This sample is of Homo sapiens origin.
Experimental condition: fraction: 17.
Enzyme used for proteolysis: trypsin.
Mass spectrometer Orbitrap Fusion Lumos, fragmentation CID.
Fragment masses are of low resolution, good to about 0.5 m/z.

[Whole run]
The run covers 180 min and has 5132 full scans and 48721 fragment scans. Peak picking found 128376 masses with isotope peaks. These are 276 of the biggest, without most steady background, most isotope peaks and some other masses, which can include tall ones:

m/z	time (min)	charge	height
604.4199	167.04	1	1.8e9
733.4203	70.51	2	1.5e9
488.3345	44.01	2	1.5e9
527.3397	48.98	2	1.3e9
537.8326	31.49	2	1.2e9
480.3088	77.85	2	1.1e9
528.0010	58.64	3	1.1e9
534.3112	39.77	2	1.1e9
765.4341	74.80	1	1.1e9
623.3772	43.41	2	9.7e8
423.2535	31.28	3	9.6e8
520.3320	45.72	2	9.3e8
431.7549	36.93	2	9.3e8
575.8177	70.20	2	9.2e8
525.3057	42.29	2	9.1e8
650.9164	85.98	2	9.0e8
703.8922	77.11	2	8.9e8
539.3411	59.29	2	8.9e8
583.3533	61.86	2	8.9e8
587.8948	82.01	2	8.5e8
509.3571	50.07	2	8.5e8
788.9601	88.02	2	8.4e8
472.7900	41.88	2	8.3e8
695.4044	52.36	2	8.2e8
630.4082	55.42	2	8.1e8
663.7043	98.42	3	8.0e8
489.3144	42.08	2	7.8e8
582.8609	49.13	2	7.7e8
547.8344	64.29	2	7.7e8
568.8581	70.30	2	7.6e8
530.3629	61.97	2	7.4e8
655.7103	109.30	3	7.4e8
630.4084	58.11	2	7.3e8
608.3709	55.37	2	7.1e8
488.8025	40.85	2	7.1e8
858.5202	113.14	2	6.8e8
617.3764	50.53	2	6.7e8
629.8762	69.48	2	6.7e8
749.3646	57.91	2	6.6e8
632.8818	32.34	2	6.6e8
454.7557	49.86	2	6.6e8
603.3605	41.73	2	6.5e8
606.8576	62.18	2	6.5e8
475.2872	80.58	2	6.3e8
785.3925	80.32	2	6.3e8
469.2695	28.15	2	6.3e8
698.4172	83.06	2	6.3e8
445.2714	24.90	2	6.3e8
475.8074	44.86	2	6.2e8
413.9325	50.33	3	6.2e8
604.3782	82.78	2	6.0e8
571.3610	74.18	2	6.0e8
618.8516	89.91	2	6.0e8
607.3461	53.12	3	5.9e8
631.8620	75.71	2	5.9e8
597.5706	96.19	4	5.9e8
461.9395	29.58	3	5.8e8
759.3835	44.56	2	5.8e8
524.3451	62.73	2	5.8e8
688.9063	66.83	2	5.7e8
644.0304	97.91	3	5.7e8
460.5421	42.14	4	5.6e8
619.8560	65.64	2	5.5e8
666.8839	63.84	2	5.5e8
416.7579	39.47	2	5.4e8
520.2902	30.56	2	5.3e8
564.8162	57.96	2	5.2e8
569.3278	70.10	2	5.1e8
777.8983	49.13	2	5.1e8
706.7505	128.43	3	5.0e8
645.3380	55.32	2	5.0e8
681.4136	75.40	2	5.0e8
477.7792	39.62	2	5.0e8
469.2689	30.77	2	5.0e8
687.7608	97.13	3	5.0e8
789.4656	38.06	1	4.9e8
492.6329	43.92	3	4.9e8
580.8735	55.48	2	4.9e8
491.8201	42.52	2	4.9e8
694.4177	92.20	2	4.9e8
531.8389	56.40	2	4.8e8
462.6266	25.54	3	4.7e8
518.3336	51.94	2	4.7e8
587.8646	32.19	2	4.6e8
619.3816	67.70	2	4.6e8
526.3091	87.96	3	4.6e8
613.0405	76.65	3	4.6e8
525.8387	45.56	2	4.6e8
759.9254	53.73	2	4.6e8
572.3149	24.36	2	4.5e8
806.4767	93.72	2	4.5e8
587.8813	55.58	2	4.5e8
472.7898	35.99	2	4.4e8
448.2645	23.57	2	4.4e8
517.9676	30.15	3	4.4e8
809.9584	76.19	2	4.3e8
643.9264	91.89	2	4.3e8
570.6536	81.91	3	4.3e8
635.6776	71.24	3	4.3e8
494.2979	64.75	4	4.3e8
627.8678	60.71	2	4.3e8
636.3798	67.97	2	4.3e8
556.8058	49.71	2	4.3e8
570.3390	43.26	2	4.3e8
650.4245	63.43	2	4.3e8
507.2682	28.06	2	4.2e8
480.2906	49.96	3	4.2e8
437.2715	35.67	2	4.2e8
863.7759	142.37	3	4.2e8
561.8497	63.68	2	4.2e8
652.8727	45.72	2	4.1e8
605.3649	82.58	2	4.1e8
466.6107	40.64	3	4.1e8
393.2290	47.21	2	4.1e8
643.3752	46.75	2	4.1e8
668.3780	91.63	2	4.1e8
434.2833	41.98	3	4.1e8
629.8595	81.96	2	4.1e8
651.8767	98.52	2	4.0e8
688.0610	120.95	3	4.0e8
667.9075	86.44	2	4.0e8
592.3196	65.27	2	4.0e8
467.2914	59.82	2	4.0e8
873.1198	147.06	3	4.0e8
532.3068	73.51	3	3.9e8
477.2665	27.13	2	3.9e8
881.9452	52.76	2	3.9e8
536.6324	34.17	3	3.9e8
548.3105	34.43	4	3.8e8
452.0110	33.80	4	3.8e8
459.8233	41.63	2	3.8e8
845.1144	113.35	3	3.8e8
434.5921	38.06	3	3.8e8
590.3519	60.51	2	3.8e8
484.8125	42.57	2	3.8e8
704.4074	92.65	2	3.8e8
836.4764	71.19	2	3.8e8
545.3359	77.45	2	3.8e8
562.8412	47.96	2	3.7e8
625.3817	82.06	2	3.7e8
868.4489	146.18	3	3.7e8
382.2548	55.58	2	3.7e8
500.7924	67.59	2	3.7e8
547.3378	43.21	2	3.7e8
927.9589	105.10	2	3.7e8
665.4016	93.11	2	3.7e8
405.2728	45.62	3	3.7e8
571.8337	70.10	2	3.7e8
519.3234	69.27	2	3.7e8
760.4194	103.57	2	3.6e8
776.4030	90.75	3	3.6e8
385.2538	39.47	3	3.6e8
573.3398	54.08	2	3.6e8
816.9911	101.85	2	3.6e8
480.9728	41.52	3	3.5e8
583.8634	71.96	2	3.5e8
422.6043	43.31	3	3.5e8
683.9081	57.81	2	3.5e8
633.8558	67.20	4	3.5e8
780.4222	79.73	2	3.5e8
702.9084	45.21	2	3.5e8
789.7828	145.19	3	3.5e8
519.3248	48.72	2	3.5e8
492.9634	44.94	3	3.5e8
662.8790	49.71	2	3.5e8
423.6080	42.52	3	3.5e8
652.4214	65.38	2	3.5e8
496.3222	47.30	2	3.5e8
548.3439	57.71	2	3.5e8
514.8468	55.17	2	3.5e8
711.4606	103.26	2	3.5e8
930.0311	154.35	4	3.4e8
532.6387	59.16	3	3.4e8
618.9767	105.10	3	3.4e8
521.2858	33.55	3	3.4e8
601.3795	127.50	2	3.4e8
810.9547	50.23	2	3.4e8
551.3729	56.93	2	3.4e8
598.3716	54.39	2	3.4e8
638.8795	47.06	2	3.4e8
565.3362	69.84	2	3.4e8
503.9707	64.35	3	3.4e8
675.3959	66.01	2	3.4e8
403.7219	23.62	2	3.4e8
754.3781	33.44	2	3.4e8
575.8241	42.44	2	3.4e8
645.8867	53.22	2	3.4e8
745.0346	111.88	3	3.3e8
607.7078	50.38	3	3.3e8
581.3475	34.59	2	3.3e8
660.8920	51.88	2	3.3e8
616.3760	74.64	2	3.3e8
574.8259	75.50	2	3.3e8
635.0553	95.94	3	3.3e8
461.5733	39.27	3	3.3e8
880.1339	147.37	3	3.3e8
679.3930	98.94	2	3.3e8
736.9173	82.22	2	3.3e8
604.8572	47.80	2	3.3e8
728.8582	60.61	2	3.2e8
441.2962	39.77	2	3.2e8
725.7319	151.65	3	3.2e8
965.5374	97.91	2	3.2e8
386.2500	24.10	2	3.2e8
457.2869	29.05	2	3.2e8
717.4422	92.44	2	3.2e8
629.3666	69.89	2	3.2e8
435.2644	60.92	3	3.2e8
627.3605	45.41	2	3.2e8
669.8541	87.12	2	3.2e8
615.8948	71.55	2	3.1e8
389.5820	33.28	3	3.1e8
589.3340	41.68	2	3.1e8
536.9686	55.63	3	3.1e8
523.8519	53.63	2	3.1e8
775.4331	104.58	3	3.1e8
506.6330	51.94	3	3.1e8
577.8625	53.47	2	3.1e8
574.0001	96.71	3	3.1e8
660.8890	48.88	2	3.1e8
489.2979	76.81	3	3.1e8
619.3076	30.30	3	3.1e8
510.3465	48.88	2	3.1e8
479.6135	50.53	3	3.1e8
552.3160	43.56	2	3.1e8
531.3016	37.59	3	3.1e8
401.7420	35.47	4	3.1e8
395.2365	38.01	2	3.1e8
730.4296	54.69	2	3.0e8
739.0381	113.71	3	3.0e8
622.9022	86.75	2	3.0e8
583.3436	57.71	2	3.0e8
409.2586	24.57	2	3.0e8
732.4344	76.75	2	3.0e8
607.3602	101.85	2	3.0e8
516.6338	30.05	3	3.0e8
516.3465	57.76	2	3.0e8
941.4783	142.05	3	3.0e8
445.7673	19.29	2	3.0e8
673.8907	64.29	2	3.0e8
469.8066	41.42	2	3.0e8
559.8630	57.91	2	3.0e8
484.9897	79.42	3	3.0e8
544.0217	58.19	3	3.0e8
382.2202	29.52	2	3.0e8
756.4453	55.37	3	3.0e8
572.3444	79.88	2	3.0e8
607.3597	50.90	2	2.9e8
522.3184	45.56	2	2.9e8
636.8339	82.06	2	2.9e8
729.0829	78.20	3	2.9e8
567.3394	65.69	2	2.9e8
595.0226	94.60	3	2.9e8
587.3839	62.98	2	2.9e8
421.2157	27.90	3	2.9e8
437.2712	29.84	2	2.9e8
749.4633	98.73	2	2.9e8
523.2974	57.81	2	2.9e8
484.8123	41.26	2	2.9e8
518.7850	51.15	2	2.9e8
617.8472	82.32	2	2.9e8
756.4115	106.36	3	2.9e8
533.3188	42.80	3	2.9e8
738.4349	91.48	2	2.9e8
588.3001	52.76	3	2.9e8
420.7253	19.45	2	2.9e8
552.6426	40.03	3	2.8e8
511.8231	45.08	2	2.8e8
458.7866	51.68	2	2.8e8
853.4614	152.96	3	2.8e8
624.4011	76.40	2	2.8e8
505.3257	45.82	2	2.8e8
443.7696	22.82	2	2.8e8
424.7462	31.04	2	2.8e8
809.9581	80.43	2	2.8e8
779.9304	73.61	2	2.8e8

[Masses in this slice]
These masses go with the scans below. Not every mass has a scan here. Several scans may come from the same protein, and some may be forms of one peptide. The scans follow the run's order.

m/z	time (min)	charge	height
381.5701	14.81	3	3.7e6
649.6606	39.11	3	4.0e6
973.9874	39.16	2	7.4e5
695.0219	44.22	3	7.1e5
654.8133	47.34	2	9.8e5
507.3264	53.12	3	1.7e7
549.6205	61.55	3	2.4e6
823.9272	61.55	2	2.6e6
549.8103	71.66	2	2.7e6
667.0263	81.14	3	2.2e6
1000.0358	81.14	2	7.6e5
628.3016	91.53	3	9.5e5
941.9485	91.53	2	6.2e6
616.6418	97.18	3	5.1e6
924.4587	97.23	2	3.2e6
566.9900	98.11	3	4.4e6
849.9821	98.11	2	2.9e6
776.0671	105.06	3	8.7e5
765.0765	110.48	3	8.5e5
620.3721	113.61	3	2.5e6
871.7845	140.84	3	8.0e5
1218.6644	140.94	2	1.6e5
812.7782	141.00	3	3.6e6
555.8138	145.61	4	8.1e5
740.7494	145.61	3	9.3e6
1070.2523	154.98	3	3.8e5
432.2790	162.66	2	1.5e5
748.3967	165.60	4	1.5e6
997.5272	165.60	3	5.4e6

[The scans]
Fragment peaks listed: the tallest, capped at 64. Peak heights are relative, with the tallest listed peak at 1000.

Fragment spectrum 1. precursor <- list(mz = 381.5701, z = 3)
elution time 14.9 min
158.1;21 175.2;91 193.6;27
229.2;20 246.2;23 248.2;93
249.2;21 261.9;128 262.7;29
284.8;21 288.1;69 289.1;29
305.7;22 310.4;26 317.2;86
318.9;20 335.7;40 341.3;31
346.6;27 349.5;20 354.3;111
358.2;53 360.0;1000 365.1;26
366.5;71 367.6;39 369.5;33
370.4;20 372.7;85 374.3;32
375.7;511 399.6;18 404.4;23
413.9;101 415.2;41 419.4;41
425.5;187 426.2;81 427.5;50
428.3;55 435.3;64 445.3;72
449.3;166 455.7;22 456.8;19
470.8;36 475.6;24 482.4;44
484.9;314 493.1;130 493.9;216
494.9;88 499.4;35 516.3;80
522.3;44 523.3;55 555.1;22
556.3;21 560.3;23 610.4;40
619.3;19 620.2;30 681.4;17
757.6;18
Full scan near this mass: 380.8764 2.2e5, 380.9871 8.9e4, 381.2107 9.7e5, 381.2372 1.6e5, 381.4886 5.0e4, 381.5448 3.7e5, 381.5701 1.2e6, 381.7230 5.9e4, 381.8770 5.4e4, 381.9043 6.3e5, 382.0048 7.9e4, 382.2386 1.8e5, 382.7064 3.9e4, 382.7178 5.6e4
Ions assigned: 375.7 parent-18^3; 484.9 b7^2; 449.3 b6^2; 413.9 b5^2; 175.2 y1; 317.2 y3; 516.3 y5; 445.3 y4; 482.4 b2-17; 610.4 b3-17; 499.4 b2; 246.2 y2
Peptide call: [+229.1629]-RLQAQAAR, probability 99%

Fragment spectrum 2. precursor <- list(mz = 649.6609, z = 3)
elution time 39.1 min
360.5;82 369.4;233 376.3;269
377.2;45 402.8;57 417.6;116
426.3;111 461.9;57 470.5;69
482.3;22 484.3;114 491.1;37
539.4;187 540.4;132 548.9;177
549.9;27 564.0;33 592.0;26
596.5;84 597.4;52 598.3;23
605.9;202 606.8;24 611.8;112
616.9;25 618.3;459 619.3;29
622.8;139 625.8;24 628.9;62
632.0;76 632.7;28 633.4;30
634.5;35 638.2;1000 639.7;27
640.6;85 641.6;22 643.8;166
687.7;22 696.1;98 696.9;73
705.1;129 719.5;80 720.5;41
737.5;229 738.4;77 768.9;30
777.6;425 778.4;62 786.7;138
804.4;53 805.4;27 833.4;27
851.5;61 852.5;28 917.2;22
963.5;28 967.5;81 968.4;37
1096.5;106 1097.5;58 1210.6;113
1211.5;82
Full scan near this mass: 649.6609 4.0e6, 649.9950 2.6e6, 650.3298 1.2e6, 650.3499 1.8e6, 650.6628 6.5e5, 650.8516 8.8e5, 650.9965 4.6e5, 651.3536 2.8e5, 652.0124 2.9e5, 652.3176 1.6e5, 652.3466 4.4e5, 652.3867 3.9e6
Ions assigned: 777.6 b11-18^2; 376.3 y1; 369.4 y4^2; 737.5 y4; 605.9 b8^2; 539.4 y2; 548.9 b7^2; 643.8 parent-18^3; 786.7 b11^2; 705.1 b10^2; 484.3 b6^2; 1210.6 b8; 426.3 y5^2; 1096.5 b7; 696.1 b10-18^2; 1211.5 b8 13C; 967.5 b6; 738.4 y4 13C; 851.5 y5; 1097.5 b7 13C; 804.4 b5; 968.4 b6 13C; 633.4 b3; 963.5 y6-17; 852.5 y5 13C; 805.4 b5 13C
Peptide call: [+229.1629]-M[+15.9949]QQNGYENPTYK[+229.1629], probability 99%

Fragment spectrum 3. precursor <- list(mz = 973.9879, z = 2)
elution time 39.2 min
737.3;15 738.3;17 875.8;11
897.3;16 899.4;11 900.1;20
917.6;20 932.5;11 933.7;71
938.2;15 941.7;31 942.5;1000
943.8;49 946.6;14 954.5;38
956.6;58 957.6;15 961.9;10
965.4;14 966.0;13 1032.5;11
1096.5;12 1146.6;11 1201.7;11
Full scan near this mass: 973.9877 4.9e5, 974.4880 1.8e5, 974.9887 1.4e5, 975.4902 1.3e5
Ions assigned: -
Peptide call: [+229.1629]-M[+15.9949]QQNGYENPTYK[+229.1629], probability 60%

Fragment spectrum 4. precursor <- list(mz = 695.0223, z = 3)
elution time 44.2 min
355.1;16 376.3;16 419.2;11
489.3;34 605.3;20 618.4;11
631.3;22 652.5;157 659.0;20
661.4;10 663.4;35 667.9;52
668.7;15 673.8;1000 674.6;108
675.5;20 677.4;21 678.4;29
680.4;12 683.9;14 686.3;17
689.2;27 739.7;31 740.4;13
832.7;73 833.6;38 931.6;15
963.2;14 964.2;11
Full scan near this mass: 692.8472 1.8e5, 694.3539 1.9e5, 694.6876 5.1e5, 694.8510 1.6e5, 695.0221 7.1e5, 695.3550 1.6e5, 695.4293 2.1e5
Ions assigned: -
Peptide call: none found

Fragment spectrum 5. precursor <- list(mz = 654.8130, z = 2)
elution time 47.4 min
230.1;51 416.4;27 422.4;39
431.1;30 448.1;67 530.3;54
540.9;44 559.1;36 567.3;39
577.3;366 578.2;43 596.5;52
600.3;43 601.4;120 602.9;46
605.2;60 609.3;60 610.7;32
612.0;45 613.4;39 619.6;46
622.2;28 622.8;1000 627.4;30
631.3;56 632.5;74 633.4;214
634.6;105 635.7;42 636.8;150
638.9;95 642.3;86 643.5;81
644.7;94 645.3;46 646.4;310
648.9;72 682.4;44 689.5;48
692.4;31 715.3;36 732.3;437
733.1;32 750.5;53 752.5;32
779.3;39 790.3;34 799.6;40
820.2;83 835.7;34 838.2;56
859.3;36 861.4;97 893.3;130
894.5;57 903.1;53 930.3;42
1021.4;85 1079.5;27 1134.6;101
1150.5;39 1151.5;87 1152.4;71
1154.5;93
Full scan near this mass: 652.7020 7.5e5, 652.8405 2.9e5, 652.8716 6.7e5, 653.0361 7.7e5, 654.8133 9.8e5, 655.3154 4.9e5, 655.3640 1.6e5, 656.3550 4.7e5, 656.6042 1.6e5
Ions assigned: 732.3 b4; 577.3 y4; 893.3 y7; 1134.6 b7; 861.4 b5; 1021.4 b6; 448.1 y3; 894.5 y7 13C; 530.3 b2; 600.3 b3-17; 578.2 y4 13C; 779.3 y6; 715.3 b4-17; 692.4 y5; 416.4 b1
Peptide call: [+229.1629]-WNSDEC[+57.0215]LR, probability 99%

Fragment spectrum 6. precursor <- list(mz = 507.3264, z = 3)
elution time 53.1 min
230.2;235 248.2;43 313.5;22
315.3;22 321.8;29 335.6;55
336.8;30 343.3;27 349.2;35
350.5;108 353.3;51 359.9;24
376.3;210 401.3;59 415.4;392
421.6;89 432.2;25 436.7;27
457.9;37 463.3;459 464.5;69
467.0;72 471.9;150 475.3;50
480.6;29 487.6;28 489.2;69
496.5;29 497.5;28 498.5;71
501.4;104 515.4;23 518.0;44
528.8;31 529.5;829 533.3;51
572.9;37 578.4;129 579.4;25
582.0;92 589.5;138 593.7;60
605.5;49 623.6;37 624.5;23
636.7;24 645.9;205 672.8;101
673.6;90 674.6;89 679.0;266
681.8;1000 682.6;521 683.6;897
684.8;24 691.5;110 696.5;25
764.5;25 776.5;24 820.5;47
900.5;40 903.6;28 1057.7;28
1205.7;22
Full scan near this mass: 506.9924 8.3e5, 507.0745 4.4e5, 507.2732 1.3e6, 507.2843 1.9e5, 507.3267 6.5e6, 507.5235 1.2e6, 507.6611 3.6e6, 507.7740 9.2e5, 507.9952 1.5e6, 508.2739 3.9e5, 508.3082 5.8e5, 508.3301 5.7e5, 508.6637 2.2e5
Ions assigned: 683.6 b2-17; 529.5 b5^2; 463.3 y2; 415.4 b3^2; 376.3 y1; 471.9 b4^2; 589.5 y6^2; 578.4 y3; 691.5 y4; 501.4 parent-18^3; 820.5 y5; 572.9 b6^2; 1057.7 b5; 343.3 b1; 579.4 y3 13C; 315.3 a1
Peptide call: [+229.1629]-LK[+229.1629]EIDSK[+229.1629], probability 99%

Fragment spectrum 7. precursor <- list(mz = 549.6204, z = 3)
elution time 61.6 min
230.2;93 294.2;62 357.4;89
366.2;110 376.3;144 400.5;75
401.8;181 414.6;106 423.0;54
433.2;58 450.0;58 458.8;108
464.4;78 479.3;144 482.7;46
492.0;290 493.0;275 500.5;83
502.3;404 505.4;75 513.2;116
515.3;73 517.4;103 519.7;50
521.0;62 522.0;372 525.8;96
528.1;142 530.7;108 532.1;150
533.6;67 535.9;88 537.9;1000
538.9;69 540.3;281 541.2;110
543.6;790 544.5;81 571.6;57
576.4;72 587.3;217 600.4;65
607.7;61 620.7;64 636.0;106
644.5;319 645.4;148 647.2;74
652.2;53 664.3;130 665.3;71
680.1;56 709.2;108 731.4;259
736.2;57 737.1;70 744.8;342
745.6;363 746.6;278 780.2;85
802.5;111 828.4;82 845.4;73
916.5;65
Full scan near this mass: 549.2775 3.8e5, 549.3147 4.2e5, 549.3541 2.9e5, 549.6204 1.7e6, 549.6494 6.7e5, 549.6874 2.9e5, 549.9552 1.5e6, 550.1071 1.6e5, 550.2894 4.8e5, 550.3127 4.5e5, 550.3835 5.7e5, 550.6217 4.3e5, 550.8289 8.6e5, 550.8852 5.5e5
Ions assigned: 543.6 parent-18^3; 502.3 b8^2; 522.0 b9-18^2; 644.5 y6; 731.4 y7 or b5; 587.3 y5; 645.4 y6 13C; 376.3 y3; 802.5 b6; 366.2 y7^2; 458.8 y9^2 or b7^2; 828.4 y8-17; 845.4 y8; 737.1 b13^2; 600.4 b4; 294.2 y5^2; 680.1 b12^2
Peptide call: [+229.1629]-GILSMANSGPNSNR, probability 99%

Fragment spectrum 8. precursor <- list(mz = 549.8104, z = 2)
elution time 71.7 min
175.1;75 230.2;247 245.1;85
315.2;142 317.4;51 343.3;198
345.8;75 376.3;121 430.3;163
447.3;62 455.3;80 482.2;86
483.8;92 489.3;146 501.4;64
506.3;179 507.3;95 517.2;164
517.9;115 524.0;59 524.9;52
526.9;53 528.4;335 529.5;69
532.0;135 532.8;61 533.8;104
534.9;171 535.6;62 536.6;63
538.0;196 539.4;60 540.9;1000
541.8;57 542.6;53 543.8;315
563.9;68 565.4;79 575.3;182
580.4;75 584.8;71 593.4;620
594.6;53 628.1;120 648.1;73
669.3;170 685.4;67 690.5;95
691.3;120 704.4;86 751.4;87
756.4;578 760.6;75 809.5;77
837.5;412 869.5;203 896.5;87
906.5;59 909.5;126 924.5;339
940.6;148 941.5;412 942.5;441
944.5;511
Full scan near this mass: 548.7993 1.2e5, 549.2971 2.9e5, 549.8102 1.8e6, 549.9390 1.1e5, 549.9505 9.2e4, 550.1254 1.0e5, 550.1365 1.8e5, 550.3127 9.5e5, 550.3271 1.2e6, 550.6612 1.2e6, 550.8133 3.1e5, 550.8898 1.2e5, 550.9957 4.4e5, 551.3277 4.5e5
Ions assigned: 540.9 parent-18^2; 593.4 b3; 756.4 y6; 837.5 b5; 924.5 b6; 343.3 b1; 575.3 b3-18; 506.3 y4; 669.3 y5; 430.3 b2; 489.3 y4-17; 315.2 a1; 690.5 b4; 896.5 a6; 245.1 y2-17; 565.4 a3; 809.5 a5; 175.1 y1; 906.5 b6-18
Peptide call: [+229.1629]-LSYPFSR, probability 99%

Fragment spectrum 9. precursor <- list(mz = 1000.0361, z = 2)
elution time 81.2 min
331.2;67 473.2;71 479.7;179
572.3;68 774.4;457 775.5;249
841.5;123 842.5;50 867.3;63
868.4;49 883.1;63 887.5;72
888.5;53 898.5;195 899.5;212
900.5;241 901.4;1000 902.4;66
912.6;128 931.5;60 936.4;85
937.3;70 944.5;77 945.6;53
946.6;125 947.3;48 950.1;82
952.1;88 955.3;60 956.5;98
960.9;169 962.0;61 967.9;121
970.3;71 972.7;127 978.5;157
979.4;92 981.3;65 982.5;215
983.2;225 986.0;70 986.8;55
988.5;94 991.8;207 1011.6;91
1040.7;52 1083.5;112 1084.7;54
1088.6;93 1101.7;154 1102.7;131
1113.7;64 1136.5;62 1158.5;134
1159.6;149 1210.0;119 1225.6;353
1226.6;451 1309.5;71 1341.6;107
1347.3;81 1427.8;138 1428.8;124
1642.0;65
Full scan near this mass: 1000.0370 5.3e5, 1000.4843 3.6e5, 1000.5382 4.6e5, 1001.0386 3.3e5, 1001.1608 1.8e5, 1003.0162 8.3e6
Ions assigned: 774.4 b5; 1225.6 y12; 775.5 b5 13C; 898.5 y9; 1101.7 b8; 1427.8 y14; 1158.5 b9; 1102.7 b8 13C; 1428.8 y14 13C; 841.5 y8; 1083.5 b8-18; 988.5 b7; 1011.6 y10; 887.5 b6; 473.2 b2; 572.3 b3; 331.2 a1; 888.5 b6 13C; 842.5 y8 13C
Peptide call: [+229.1629]-ENVSDLTLGPGNSPITR, probability 90%

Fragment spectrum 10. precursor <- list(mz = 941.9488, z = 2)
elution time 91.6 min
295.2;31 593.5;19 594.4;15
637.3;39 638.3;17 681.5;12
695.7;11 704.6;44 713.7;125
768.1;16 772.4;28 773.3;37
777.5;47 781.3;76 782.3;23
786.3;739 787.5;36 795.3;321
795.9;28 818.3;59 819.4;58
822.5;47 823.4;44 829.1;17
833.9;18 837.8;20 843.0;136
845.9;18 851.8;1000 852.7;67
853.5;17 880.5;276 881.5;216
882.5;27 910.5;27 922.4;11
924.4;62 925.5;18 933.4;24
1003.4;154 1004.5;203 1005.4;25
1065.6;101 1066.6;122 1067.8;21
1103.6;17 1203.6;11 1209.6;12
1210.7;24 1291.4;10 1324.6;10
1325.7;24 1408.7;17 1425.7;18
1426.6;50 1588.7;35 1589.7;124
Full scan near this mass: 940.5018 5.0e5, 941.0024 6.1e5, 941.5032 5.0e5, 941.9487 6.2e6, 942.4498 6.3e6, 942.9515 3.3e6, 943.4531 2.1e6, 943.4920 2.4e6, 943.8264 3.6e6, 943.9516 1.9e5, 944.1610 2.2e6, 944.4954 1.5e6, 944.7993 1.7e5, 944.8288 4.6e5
Ions assigned: 880.5 b6; 1003.4 y9; 1065.6 b8; 781.3 b5; 818.3 y7; 1588.7 b13; 295.2 y2; 782.3 b5 13C; 1425.7 b12; 1209.6 b10; 1324.6 b11
Peptide call: [+229.1629]-SFESTVGQGSDTYIY, probability 90%

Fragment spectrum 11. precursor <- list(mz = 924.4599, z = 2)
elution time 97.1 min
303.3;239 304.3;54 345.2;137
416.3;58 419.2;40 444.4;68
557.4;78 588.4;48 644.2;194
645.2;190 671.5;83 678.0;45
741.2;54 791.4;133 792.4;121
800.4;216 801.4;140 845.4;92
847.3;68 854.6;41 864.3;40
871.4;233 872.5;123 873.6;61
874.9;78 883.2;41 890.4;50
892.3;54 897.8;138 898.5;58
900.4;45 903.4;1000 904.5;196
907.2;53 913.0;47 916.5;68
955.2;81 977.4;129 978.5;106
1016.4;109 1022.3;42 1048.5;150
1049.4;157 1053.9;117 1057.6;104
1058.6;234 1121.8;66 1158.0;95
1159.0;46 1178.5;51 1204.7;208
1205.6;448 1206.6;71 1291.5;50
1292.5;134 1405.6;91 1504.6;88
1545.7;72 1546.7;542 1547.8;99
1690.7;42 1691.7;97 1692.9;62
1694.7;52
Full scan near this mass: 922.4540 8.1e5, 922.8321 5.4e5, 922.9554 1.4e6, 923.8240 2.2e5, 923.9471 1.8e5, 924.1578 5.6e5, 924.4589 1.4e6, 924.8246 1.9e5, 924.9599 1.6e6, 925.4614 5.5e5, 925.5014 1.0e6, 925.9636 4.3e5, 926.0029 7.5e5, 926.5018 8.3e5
Ions assigned: 303.3 y2; 871.4 b6; 800.4 b5; 1204.7 b8; 644.2 y5; 1048.5 y8; 801.4 b5 13C; 345.2 b1; 791.4 y6; 977.4 y7; 872.5 b6 13C; 1057.6 b7; 671.5 b4; 557.4 b3; 1545.7 b11; 444.4 b2; 416.3 a2; 1291.5 y10; 854.6 b6-17
Peptide call: [+229.1629]-DVINEAWFPEDQR, probability 99%

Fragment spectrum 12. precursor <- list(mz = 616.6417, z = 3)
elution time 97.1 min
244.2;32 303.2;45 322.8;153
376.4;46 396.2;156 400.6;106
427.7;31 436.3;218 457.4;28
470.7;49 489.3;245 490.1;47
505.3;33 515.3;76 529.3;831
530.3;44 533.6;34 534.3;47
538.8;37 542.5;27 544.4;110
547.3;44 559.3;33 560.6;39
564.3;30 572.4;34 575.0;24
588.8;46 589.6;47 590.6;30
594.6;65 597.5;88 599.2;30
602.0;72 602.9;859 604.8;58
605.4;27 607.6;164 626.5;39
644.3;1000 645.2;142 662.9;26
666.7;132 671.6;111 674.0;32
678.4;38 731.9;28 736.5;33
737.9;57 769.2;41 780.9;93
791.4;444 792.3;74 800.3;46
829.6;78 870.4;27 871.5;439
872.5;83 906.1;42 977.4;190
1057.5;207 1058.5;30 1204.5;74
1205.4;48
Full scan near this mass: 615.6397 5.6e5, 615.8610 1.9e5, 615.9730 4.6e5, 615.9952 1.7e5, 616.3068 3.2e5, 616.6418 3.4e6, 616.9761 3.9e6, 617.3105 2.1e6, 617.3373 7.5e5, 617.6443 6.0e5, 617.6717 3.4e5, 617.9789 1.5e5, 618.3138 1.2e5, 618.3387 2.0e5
Same neutral mass as scan 11, in a different charge state and at about the same time. The peaks in common include scan 11's b5, b6, b7, b8, y2, y5, y6 and y7.
Ions assigned: 644.3 y5; 602.9 b8^2; 529.3 a3 or b7^2; 791.4 y6; 871.5 b6; 489.3 y7^2; 436.3 b6^2; 1057.5 b7; 977.4 y7; 396.2 y6^2; 322.8 y5^2; 645.2 y5 13C; 671.6 b4; 400.6 b5^2; 872.5 b6 13C; 792.3 y6 13C; 1204.5 b8; 1205.4 b8 13C; 800.3 b5; 303.2 y2; 547.3 y4; 1058.5 b7 13C
Peptide call: [+229.1629]-DVINEAWFPEDQR, probability 99%

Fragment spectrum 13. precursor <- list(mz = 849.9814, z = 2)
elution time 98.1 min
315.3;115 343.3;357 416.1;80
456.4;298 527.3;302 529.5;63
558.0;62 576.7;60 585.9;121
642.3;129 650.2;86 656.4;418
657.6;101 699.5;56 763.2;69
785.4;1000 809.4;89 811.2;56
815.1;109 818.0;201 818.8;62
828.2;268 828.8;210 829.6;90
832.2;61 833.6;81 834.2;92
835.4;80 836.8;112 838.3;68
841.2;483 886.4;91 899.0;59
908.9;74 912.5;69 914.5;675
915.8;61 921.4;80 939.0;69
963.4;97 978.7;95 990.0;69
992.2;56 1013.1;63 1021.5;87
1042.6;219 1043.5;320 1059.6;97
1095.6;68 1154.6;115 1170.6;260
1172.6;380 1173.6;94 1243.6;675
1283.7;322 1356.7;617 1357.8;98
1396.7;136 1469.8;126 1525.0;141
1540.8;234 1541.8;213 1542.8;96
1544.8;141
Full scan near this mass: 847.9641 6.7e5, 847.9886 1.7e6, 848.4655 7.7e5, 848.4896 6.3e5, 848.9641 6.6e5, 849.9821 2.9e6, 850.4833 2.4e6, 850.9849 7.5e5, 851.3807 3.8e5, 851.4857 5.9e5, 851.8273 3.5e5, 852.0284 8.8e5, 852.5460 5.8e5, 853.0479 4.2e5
Ions assigned: 785.4 y6 or b5; 914.5 y7; 1243.6 y10; 1356.7 y11; 841.2 parent-18^2; 656.4 b4; 1172.6 y9; 343.3 b1; 1283.7 b9; 1043.5 y8; 527.3 b3; 456.4 b2; 1170.6 b8; 1042.6 b7; 1396.7 b10; 315.3 a1; 1154.6 y9-18; 657.6 b4 13C; 1357.8 y11 13C; 1173.6 y9 13C; 416.1 y3; 529.5 y4
Peptide call: [+229.1629]-LLAEEEQQLLQR, probability 99%

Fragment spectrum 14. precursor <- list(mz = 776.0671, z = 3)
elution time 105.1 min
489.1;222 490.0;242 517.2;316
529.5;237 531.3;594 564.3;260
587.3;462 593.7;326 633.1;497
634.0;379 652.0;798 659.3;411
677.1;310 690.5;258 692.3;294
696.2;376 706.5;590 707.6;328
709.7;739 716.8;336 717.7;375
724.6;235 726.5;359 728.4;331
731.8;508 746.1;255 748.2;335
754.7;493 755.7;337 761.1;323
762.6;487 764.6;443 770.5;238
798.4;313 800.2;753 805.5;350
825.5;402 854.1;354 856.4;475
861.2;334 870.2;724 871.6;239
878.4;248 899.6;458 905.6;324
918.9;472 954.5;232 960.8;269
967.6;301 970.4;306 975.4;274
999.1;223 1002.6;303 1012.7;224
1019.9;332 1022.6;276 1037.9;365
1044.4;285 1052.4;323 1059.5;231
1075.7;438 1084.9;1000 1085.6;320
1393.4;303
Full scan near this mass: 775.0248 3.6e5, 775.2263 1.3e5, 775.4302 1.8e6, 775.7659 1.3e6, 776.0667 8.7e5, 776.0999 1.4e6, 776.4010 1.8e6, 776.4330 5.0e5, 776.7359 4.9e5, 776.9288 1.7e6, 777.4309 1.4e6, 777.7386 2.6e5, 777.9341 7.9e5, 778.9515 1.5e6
Ions assigned: 870.2 b15^2; 706.5 b4; 762.6 y15^2; 659.3 y6; 1019.9 b18^2; 707.6 b4 13C; 905.6 b16^2; 517.2 y4; 970.4 b17^2; 967.6 y19^2; 975.4 y10; 770.5 parent-18^3
Peptide call: [+229.1629]-YSLLPFANESGTSAAAEVNR, probability 90%

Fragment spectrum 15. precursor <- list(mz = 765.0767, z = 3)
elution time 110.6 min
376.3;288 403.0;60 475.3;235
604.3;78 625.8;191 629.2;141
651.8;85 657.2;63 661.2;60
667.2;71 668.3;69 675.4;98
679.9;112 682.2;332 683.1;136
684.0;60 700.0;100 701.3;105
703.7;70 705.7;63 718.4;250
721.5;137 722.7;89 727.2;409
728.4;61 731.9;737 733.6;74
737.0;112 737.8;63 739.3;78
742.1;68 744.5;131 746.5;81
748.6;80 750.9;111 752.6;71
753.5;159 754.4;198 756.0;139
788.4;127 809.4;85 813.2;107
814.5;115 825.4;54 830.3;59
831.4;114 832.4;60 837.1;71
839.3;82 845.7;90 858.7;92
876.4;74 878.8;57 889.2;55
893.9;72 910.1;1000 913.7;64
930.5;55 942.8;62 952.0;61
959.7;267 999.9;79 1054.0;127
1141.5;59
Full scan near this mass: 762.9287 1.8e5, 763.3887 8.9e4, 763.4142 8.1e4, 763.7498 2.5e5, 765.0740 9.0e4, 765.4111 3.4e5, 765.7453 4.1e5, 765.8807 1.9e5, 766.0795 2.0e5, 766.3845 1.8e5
Ions assigned: 910.1 b13^2; 731.9 b10^2; 682.2 b9^2; 376.3 y1; 959.7 b14^2 or y14-17^2; 718.4 y4; 475.3 y2; 625.8 b8^2; 788.4 b11^2; 814.5 y5-17; 831.4 y5; 845.7 b12^2; 604.3 y3; 876.4 b5; 832.4 y5 13C; 930.5 y6
Peptide call: [+229.1629]-EEM[+15.9949]LQMQDIVLNEVK[+229.1629], probability 98%

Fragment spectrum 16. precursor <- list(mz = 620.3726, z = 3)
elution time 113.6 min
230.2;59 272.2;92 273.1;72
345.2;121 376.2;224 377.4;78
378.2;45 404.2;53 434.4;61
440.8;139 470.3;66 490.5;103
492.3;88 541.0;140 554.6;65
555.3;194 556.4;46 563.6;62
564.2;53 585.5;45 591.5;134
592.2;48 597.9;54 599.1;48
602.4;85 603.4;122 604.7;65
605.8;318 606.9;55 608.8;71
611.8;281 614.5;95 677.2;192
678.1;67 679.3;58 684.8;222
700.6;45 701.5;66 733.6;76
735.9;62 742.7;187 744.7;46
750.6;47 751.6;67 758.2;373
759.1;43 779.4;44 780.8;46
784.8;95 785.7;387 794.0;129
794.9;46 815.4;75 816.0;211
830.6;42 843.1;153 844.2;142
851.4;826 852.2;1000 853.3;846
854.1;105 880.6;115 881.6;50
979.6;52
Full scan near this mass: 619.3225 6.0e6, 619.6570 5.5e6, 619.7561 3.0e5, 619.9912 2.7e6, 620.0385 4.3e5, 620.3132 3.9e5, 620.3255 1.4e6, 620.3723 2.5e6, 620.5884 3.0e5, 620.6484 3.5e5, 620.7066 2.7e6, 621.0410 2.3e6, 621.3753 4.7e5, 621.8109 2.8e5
Ions assigned: 758.2 y8^2; 376.2 y1; 684.8 y7^2; 742.7 b8^2; 541.0 y5^2; 440.8 b5^2 or y3^2; 591.5 y6^2; 345.2 b1; 880.6 y3; 490.5 y4^2 or b6^2; 614.5 parent-18^3; 492.3 b2; 377.4 y1 13C; 733.6 y2; 881.6 y3 13C; 779.4 b4
Peptide call: [+229.1629]-DFWTTVFK[+229.1629]K[+229.1629], probability 99%

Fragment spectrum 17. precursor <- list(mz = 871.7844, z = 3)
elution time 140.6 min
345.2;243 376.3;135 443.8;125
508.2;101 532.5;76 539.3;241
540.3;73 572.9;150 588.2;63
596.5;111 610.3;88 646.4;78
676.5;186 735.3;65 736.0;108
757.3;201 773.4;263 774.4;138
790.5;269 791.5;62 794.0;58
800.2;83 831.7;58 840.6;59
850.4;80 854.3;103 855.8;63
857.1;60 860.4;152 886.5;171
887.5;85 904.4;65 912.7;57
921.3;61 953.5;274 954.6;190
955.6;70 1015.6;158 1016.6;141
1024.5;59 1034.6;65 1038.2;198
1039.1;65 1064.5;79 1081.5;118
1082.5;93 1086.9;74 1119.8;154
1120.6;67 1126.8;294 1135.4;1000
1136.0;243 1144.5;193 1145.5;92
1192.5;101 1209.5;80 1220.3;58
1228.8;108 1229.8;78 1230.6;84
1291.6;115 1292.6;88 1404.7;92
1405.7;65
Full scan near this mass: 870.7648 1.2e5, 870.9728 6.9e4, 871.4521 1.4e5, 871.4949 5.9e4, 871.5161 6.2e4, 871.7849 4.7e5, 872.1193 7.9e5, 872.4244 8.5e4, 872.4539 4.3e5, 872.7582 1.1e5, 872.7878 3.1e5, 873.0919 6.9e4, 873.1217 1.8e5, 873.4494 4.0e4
Ions assigned: 1135.4 y16^2; 953.5 y5; 790.5 y4; 773.4 b5; 345.2 b1; 539.3 y2 or b3; 757.3 y16^3; 1038.2 y14^2 or b15^2; 1144.5 b8; 954.6 y5 13C; 676.5 y3; 886.5 b6; 1015.6 b7; 1119.8 b16^2; 572.9 b8^2; 774.4 b5 13C; 376.3 y1; 1081.5 y6; 1291.6 b9; 1082.5 y6 13C; 1145.5 b8 13C; 1404.7 b10; 610.3 b4; 1292.6 b9 13C; 887.5 b6 13C; 800.2 y10^2; 1209.5 y7; 1064.5 y6-17; 646.4 b9^2; 1405.7 b10 13C; 735.3 y9^2; 791.5 y4 13C
Peptide call: [+229.1629]-DPPAYIEEFLQQYNHYK[+229.1629], probability 99%

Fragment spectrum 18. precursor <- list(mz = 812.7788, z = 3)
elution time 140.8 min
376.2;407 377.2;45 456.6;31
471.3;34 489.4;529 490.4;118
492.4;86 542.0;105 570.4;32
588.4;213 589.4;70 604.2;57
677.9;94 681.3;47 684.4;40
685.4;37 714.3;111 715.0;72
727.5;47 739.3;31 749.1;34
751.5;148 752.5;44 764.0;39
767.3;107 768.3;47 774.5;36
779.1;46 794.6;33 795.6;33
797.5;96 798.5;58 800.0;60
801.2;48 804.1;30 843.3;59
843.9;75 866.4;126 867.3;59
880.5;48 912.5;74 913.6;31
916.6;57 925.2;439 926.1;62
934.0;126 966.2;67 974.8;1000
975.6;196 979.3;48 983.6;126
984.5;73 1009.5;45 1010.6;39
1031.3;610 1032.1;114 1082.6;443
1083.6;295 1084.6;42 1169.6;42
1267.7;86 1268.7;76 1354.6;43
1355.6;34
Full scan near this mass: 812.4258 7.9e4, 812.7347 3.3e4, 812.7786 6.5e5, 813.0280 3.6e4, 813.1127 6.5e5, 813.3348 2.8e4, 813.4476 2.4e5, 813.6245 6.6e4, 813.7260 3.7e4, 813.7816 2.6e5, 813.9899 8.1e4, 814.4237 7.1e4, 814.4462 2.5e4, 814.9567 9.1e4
Ions assigned: 974.8 b15^2; 1031.3 b16^2; 489.4 y2; 1082.6 b8; 925.2 b14^2; 376.2 y1; 1083.6 b8 13C; 588.4 y3; 751.5 y4; 934.0 y14^2; 983.6 b7; 490.4 y2 13C; 714.3 b11^2; 542.0 b8^2; 797.5 b5; 677.9 y9^2; 1267.7 b10; 492.4 b7^2; 1268.7 b10 13C; 912.5 b6; 984.5 b7 13C; 589.4 y3 13C; 798.5 b5 13C; 880.5 y5; 727.5 y10^2; 1009.5 y6; 377.2 y1 13C; 752.5 y4 13C; 1354.6 y9; 1169.6 y7; 684.4 b4; 471.3 y2-18; 1355.6 y9 13C; 913.6 b6 13C
Peptide call: [+229.1629]-INNLLDAVGQC[+57.0215]EEYVLK[+229.1629], probability 99%

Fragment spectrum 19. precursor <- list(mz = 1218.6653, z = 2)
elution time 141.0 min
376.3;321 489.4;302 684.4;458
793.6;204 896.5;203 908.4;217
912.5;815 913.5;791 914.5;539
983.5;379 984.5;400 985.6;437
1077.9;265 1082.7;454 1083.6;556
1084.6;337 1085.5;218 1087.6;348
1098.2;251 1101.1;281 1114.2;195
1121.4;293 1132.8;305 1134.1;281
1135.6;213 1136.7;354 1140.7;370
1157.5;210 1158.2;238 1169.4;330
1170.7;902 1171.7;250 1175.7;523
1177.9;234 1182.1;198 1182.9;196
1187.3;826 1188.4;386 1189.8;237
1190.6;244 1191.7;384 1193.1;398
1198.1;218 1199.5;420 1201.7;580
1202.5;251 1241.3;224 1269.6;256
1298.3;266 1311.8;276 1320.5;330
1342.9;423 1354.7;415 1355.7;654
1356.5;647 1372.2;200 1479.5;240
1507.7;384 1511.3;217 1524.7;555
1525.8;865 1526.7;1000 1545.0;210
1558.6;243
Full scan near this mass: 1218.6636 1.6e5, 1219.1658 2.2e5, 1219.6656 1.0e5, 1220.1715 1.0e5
The same neutral mass as scan 18, at another charge and at about the same time. The peaks in common include scan 18's b4, b6, b7, b8, y1, y2, y7 and y9.
Ions assigned: 912.5 b6; 1524.7 y11; 684.4 b4; 1082.7 b8; 1354.7 y9; 983.5 b7; 1169.4 y7; 376.3 y1; 489.4 y2
Peptide call: [+229.1629]-INNLLDAVGQC[+57.0215]EEYVLK[+229.1629], probability 90%

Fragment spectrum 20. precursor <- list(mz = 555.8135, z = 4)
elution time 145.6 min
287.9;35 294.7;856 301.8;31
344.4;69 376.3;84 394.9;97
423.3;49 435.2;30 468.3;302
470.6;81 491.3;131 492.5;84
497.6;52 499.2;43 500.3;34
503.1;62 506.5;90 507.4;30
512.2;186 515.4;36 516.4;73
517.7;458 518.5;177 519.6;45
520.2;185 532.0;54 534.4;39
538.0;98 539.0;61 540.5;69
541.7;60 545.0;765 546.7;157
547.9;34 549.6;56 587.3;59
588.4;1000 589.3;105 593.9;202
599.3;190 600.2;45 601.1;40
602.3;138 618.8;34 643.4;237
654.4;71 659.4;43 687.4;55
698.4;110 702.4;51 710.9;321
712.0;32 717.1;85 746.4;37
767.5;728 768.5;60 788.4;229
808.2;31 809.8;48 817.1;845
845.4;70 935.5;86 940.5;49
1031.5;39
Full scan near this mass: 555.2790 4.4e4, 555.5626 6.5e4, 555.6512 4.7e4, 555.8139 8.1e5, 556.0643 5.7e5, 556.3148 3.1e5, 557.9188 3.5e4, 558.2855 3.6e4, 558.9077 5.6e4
Ions assigned: 588.4 y3; 294.7 y3^2; 817.1 b13^2; 767.5 b12^2; 517.7 b7^2; 710.9 b11^2; 468.3 b6^2; 643.4 y10^2; 788.4 b5; 593.9 y9^2; 602.3 b3; 491.3 y2; 589.3 y3 13C; 394.9 b5^2; 935.5 b6; 717.1 y11^2; 376.3 y1; 654.4 b10^2; 687.4 y4; 659.4 b4; 618.8 b9^2
Peptide call: [+229.1629]-C[+57.0215]LVGEFVSDALLVPDK[+229.1629], probability 99%

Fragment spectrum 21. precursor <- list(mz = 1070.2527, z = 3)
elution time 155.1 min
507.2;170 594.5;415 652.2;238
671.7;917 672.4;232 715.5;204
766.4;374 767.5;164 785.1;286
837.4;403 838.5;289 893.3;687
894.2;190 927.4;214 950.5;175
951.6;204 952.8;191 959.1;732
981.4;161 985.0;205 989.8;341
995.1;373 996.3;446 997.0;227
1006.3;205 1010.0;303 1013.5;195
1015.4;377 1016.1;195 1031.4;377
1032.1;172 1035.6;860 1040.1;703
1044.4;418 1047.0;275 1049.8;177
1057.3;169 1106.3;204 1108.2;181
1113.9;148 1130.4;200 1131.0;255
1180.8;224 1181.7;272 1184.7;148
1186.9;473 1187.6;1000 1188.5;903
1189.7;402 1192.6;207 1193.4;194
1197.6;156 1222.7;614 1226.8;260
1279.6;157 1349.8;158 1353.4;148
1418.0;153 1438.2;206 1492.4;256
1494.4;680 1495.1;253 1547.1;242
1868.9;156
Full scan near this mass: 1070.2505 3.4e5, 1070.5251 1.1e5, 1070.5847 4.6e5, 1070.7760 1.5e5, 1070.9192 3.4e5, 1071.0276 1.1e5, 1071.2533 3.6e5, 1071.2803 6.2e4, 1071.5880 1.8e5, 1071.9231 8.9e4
Ions assigned: 671.7 b8^2; 893.3 b13^2; 1186.9 b18^2; 837.4 y5; 1015.4 b15^2; 766.4 y4; 785.1 b11^2; 1226.8 b7; 652.2 y3; 1180.8 y8; 1006.3 b15-18^2; 1130.4 b17^2; 950.5 y6; 507.2 b5^2; 767.5 y4 13C; 1279.6 b20^2; 1113.9 b6
Peptide call: [+229.1629]-K[+229.1629]APQETLN[+0.9840]GGITDMLTELANFEK[+229.1629], probability 70% or [+229.1629]-K[+229.1629]APQ[+0.9840]ETLNGGITDMLTELANFEK[+229.1629], probability 10%
The site of the modification is ambiguous.

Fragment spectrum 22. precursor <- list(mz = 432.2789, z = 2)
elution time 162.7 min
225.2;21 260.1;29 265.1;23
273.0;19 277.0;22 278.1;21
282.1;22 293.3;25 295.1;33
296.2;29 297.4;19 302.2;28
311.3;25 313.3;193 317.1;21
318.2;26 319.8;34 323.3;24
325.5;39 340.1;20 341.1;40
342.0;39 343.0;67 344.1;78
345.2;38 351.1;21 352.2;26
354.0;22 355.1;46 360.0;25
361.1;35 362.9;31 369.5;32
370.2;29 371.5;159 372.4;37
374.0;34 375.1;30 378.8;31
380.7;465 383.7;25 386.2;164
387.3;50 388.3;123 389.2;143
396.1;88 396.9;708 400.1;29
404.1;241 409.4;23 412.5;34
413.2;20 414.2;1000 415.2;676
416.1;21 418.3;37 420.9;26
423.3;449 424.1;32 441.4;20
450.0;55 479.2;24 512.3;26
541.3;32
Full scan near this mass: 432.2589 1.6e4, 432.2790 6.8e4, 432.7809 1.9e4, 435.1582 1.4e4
Ions assigned: -
Peptide call: no confident match

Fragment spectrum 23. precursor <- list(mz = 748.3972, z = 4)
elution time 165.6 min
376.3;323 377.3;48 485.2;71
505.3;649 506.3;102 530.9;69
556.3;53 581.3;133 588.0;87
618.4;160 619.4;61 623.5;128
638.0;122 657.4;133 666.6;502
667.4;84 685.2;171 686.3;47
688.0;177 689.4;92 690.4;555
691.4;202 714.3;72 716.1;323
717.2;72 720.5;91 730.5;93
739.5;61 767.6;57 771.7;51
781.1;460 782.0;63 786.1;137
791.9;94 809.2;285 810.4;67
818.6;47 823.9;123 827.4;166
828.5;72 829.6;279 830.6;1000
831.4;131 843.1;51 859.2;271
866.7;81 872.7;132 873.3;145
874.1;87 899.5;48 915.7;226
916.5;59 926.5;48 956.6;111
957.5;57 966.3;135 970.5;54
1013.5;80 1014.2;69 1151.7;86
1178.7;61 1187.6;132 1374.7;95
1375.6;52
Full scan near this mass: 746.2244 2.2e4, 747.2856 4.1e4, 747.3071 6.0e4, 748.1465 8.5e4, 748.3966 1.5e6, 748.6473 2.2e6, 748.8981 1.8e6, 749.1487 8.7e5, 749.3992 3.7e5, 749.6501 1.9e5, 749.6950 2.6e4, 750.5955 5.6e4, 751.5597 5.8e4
Ions assigned: 830.6 b12^2; 505.3 y2; 690.4 b4; 666.6 y10^2; 781.1 b11^2; 716.1 y11^2; 376.3 y1; 809.2 y12^2; 859.2 b13^2; 915.7 b14^2; 691.4 b4 13C; 688.0 b10^2; 618.4 y3; 873.3 y13^2; 966.3 b15^2; 581.3 y8^2; 1187.6 b19^2; 623.5 b9^2; 638.0 y9^2; 1374.7 b10; 689.4 y4; 588.0 b8^2; 1013.5 b16-18^2; 530.9 y7^2; 619.4 y3 13C; 1375.6 b10 13C; 377.3 y1 13C; 818.6 y5
Peptide call: [+229.1629]-EFAIPEEEAEWVGLTLEEAIEK[+229.1629], probability 99%

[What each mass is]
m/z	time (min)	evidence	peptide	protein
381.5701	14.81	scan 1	[+229.1629]-RLQAQAAR	PCSK9
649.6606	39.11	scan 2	[+229.1629]-M[+15.9949]QQNGYENPTYK[+229.1629]	APP
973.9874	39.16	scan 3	[+229.1629]-M[+15.9949]QQNGYENPTYK[+229.1629] (uncertain)	APP, if the peptide is right
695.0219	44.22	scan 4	no label	-
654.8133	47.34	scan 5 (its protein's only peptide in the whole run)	[+229.1629]-WNSDEC[+57.0215]LR	BMPR1A (rests on one peptide)
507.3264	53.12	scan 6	[+229.1629]-LK[+229.1629]EIDSK[+229.1629]	LBR
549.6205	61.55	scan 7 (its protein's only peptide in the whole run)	[+229.1629]-GILSMANSGPNSNR	PPIL2 (rests on one peptide)
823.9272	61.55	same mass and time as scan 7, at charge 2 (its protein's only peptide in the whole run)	[+229.1629]-GILSMANSGPNSNR	PPIL2 (rests on one peptide)
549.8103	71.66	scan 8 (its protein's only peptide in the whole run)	[+229.1629]-LSYPFSR	ANO1 (or a close relative) (rests on one peptide)
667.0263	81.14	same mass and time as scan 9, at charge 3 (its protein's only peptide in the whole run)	[+229.1629]-ENVSDLTLGPGNSPITR	AMMECR1L (rests on one peptide)
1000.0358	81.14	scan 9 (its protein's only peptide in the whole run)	[+229.1629]-ENVSDLTLGPGNSPITR	AMMECR1L (rests on one peptide)
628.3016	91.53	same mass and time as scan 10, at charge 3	[+229.1629]-SFESTVGQGSDTYIY	M6PR
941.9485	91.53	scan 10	[+229.1629]-SFESTVGQGSDTYIY	M6PR
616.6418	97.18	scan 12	[+229.1629]-DVINEAWFPEDQR	PCSK9
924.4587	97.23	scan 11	[+229.1629]-DVINEAWFPEDQR	PCSK9
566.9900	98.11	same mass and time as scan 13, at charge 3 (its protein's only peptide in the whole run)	[+229.1629]-LLAEEEQQLLQR	TRIM11 (rests on one peptide)
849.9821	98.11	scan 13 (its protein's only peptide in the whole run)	[+229.1629]-LLAEEEQQLLQR	TRIM11 (rests on one peptide)
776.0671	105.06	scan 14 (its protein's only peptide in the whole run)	[+229.1629]-YSLLPFANESGTSAAAEVNR	LATS2 (rests on one peptide)
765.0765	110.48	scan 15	[+229.1629]-EEM[+15.9949]LQMQDIVLNEVK[+229.1629]	POLB
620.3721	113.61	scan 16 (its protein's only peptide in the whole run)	[+229.1629]-DFWTTVFK[+229.1629]K[+229.1629]	TRAPPC6B (rests on one peptide)
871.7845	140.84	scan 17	[+229.1629]-DPPAYIEEFLQQYNHYK[+229.1629]	SDAD1
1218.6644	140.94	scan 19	[+229.1629]-INNLLDAVGQC[+57.0215]EEYVLK[+229.1629]	YAE1
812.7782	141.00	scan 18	[+229.1629]-INNLLDAVGQC[+57.0215]EEYVLK[+229.1629]	YAE1
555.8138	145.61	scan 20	[+229.1629]-C[+57.0215]LVGEFVSDALLVPDK[+229.1629]	APP
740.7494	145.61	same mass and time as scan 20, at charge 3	[+229.1629]-C[+57.0215]LVGEFVSDALLVPDK[+229.1629]	APP
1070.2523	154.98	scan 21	[+229.1629]-K[+229.1629]APQETLN[+0.9840]GGITDMLTELANFEK[+229.1629] (uncertain)	POLB, if the peptide is right
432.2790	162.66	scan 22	no label	-
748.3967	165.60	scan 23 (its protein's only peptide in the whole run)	[+229.1629]-EFAIPEEEAEWVGLTLEEAIEK[+229.1629]	MRPL28 (rests on one peptide)
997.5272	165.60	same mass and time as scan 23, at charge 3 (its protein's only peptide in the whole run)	[+229.1629]-EFAIPEEEAEWVGLTLEEAIEK[+229.1629]	MRPL28 (rests on one peptide)

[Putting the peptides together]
- Scans 1, 11 and 12: 2 peptides of Proprotein convertase subtilisin/kexin type 9 (PCSK9, Q8NBP7). These scans cover residues 97-104 and 422-434 of its 692 residues.
- Scans 2 and 20: 2 peptides of Amyloid-beta precursor protein (APP, P05067). These scans cover residues 117-132 and 752-763 of its 770 residues. Scan 3 may belong here too.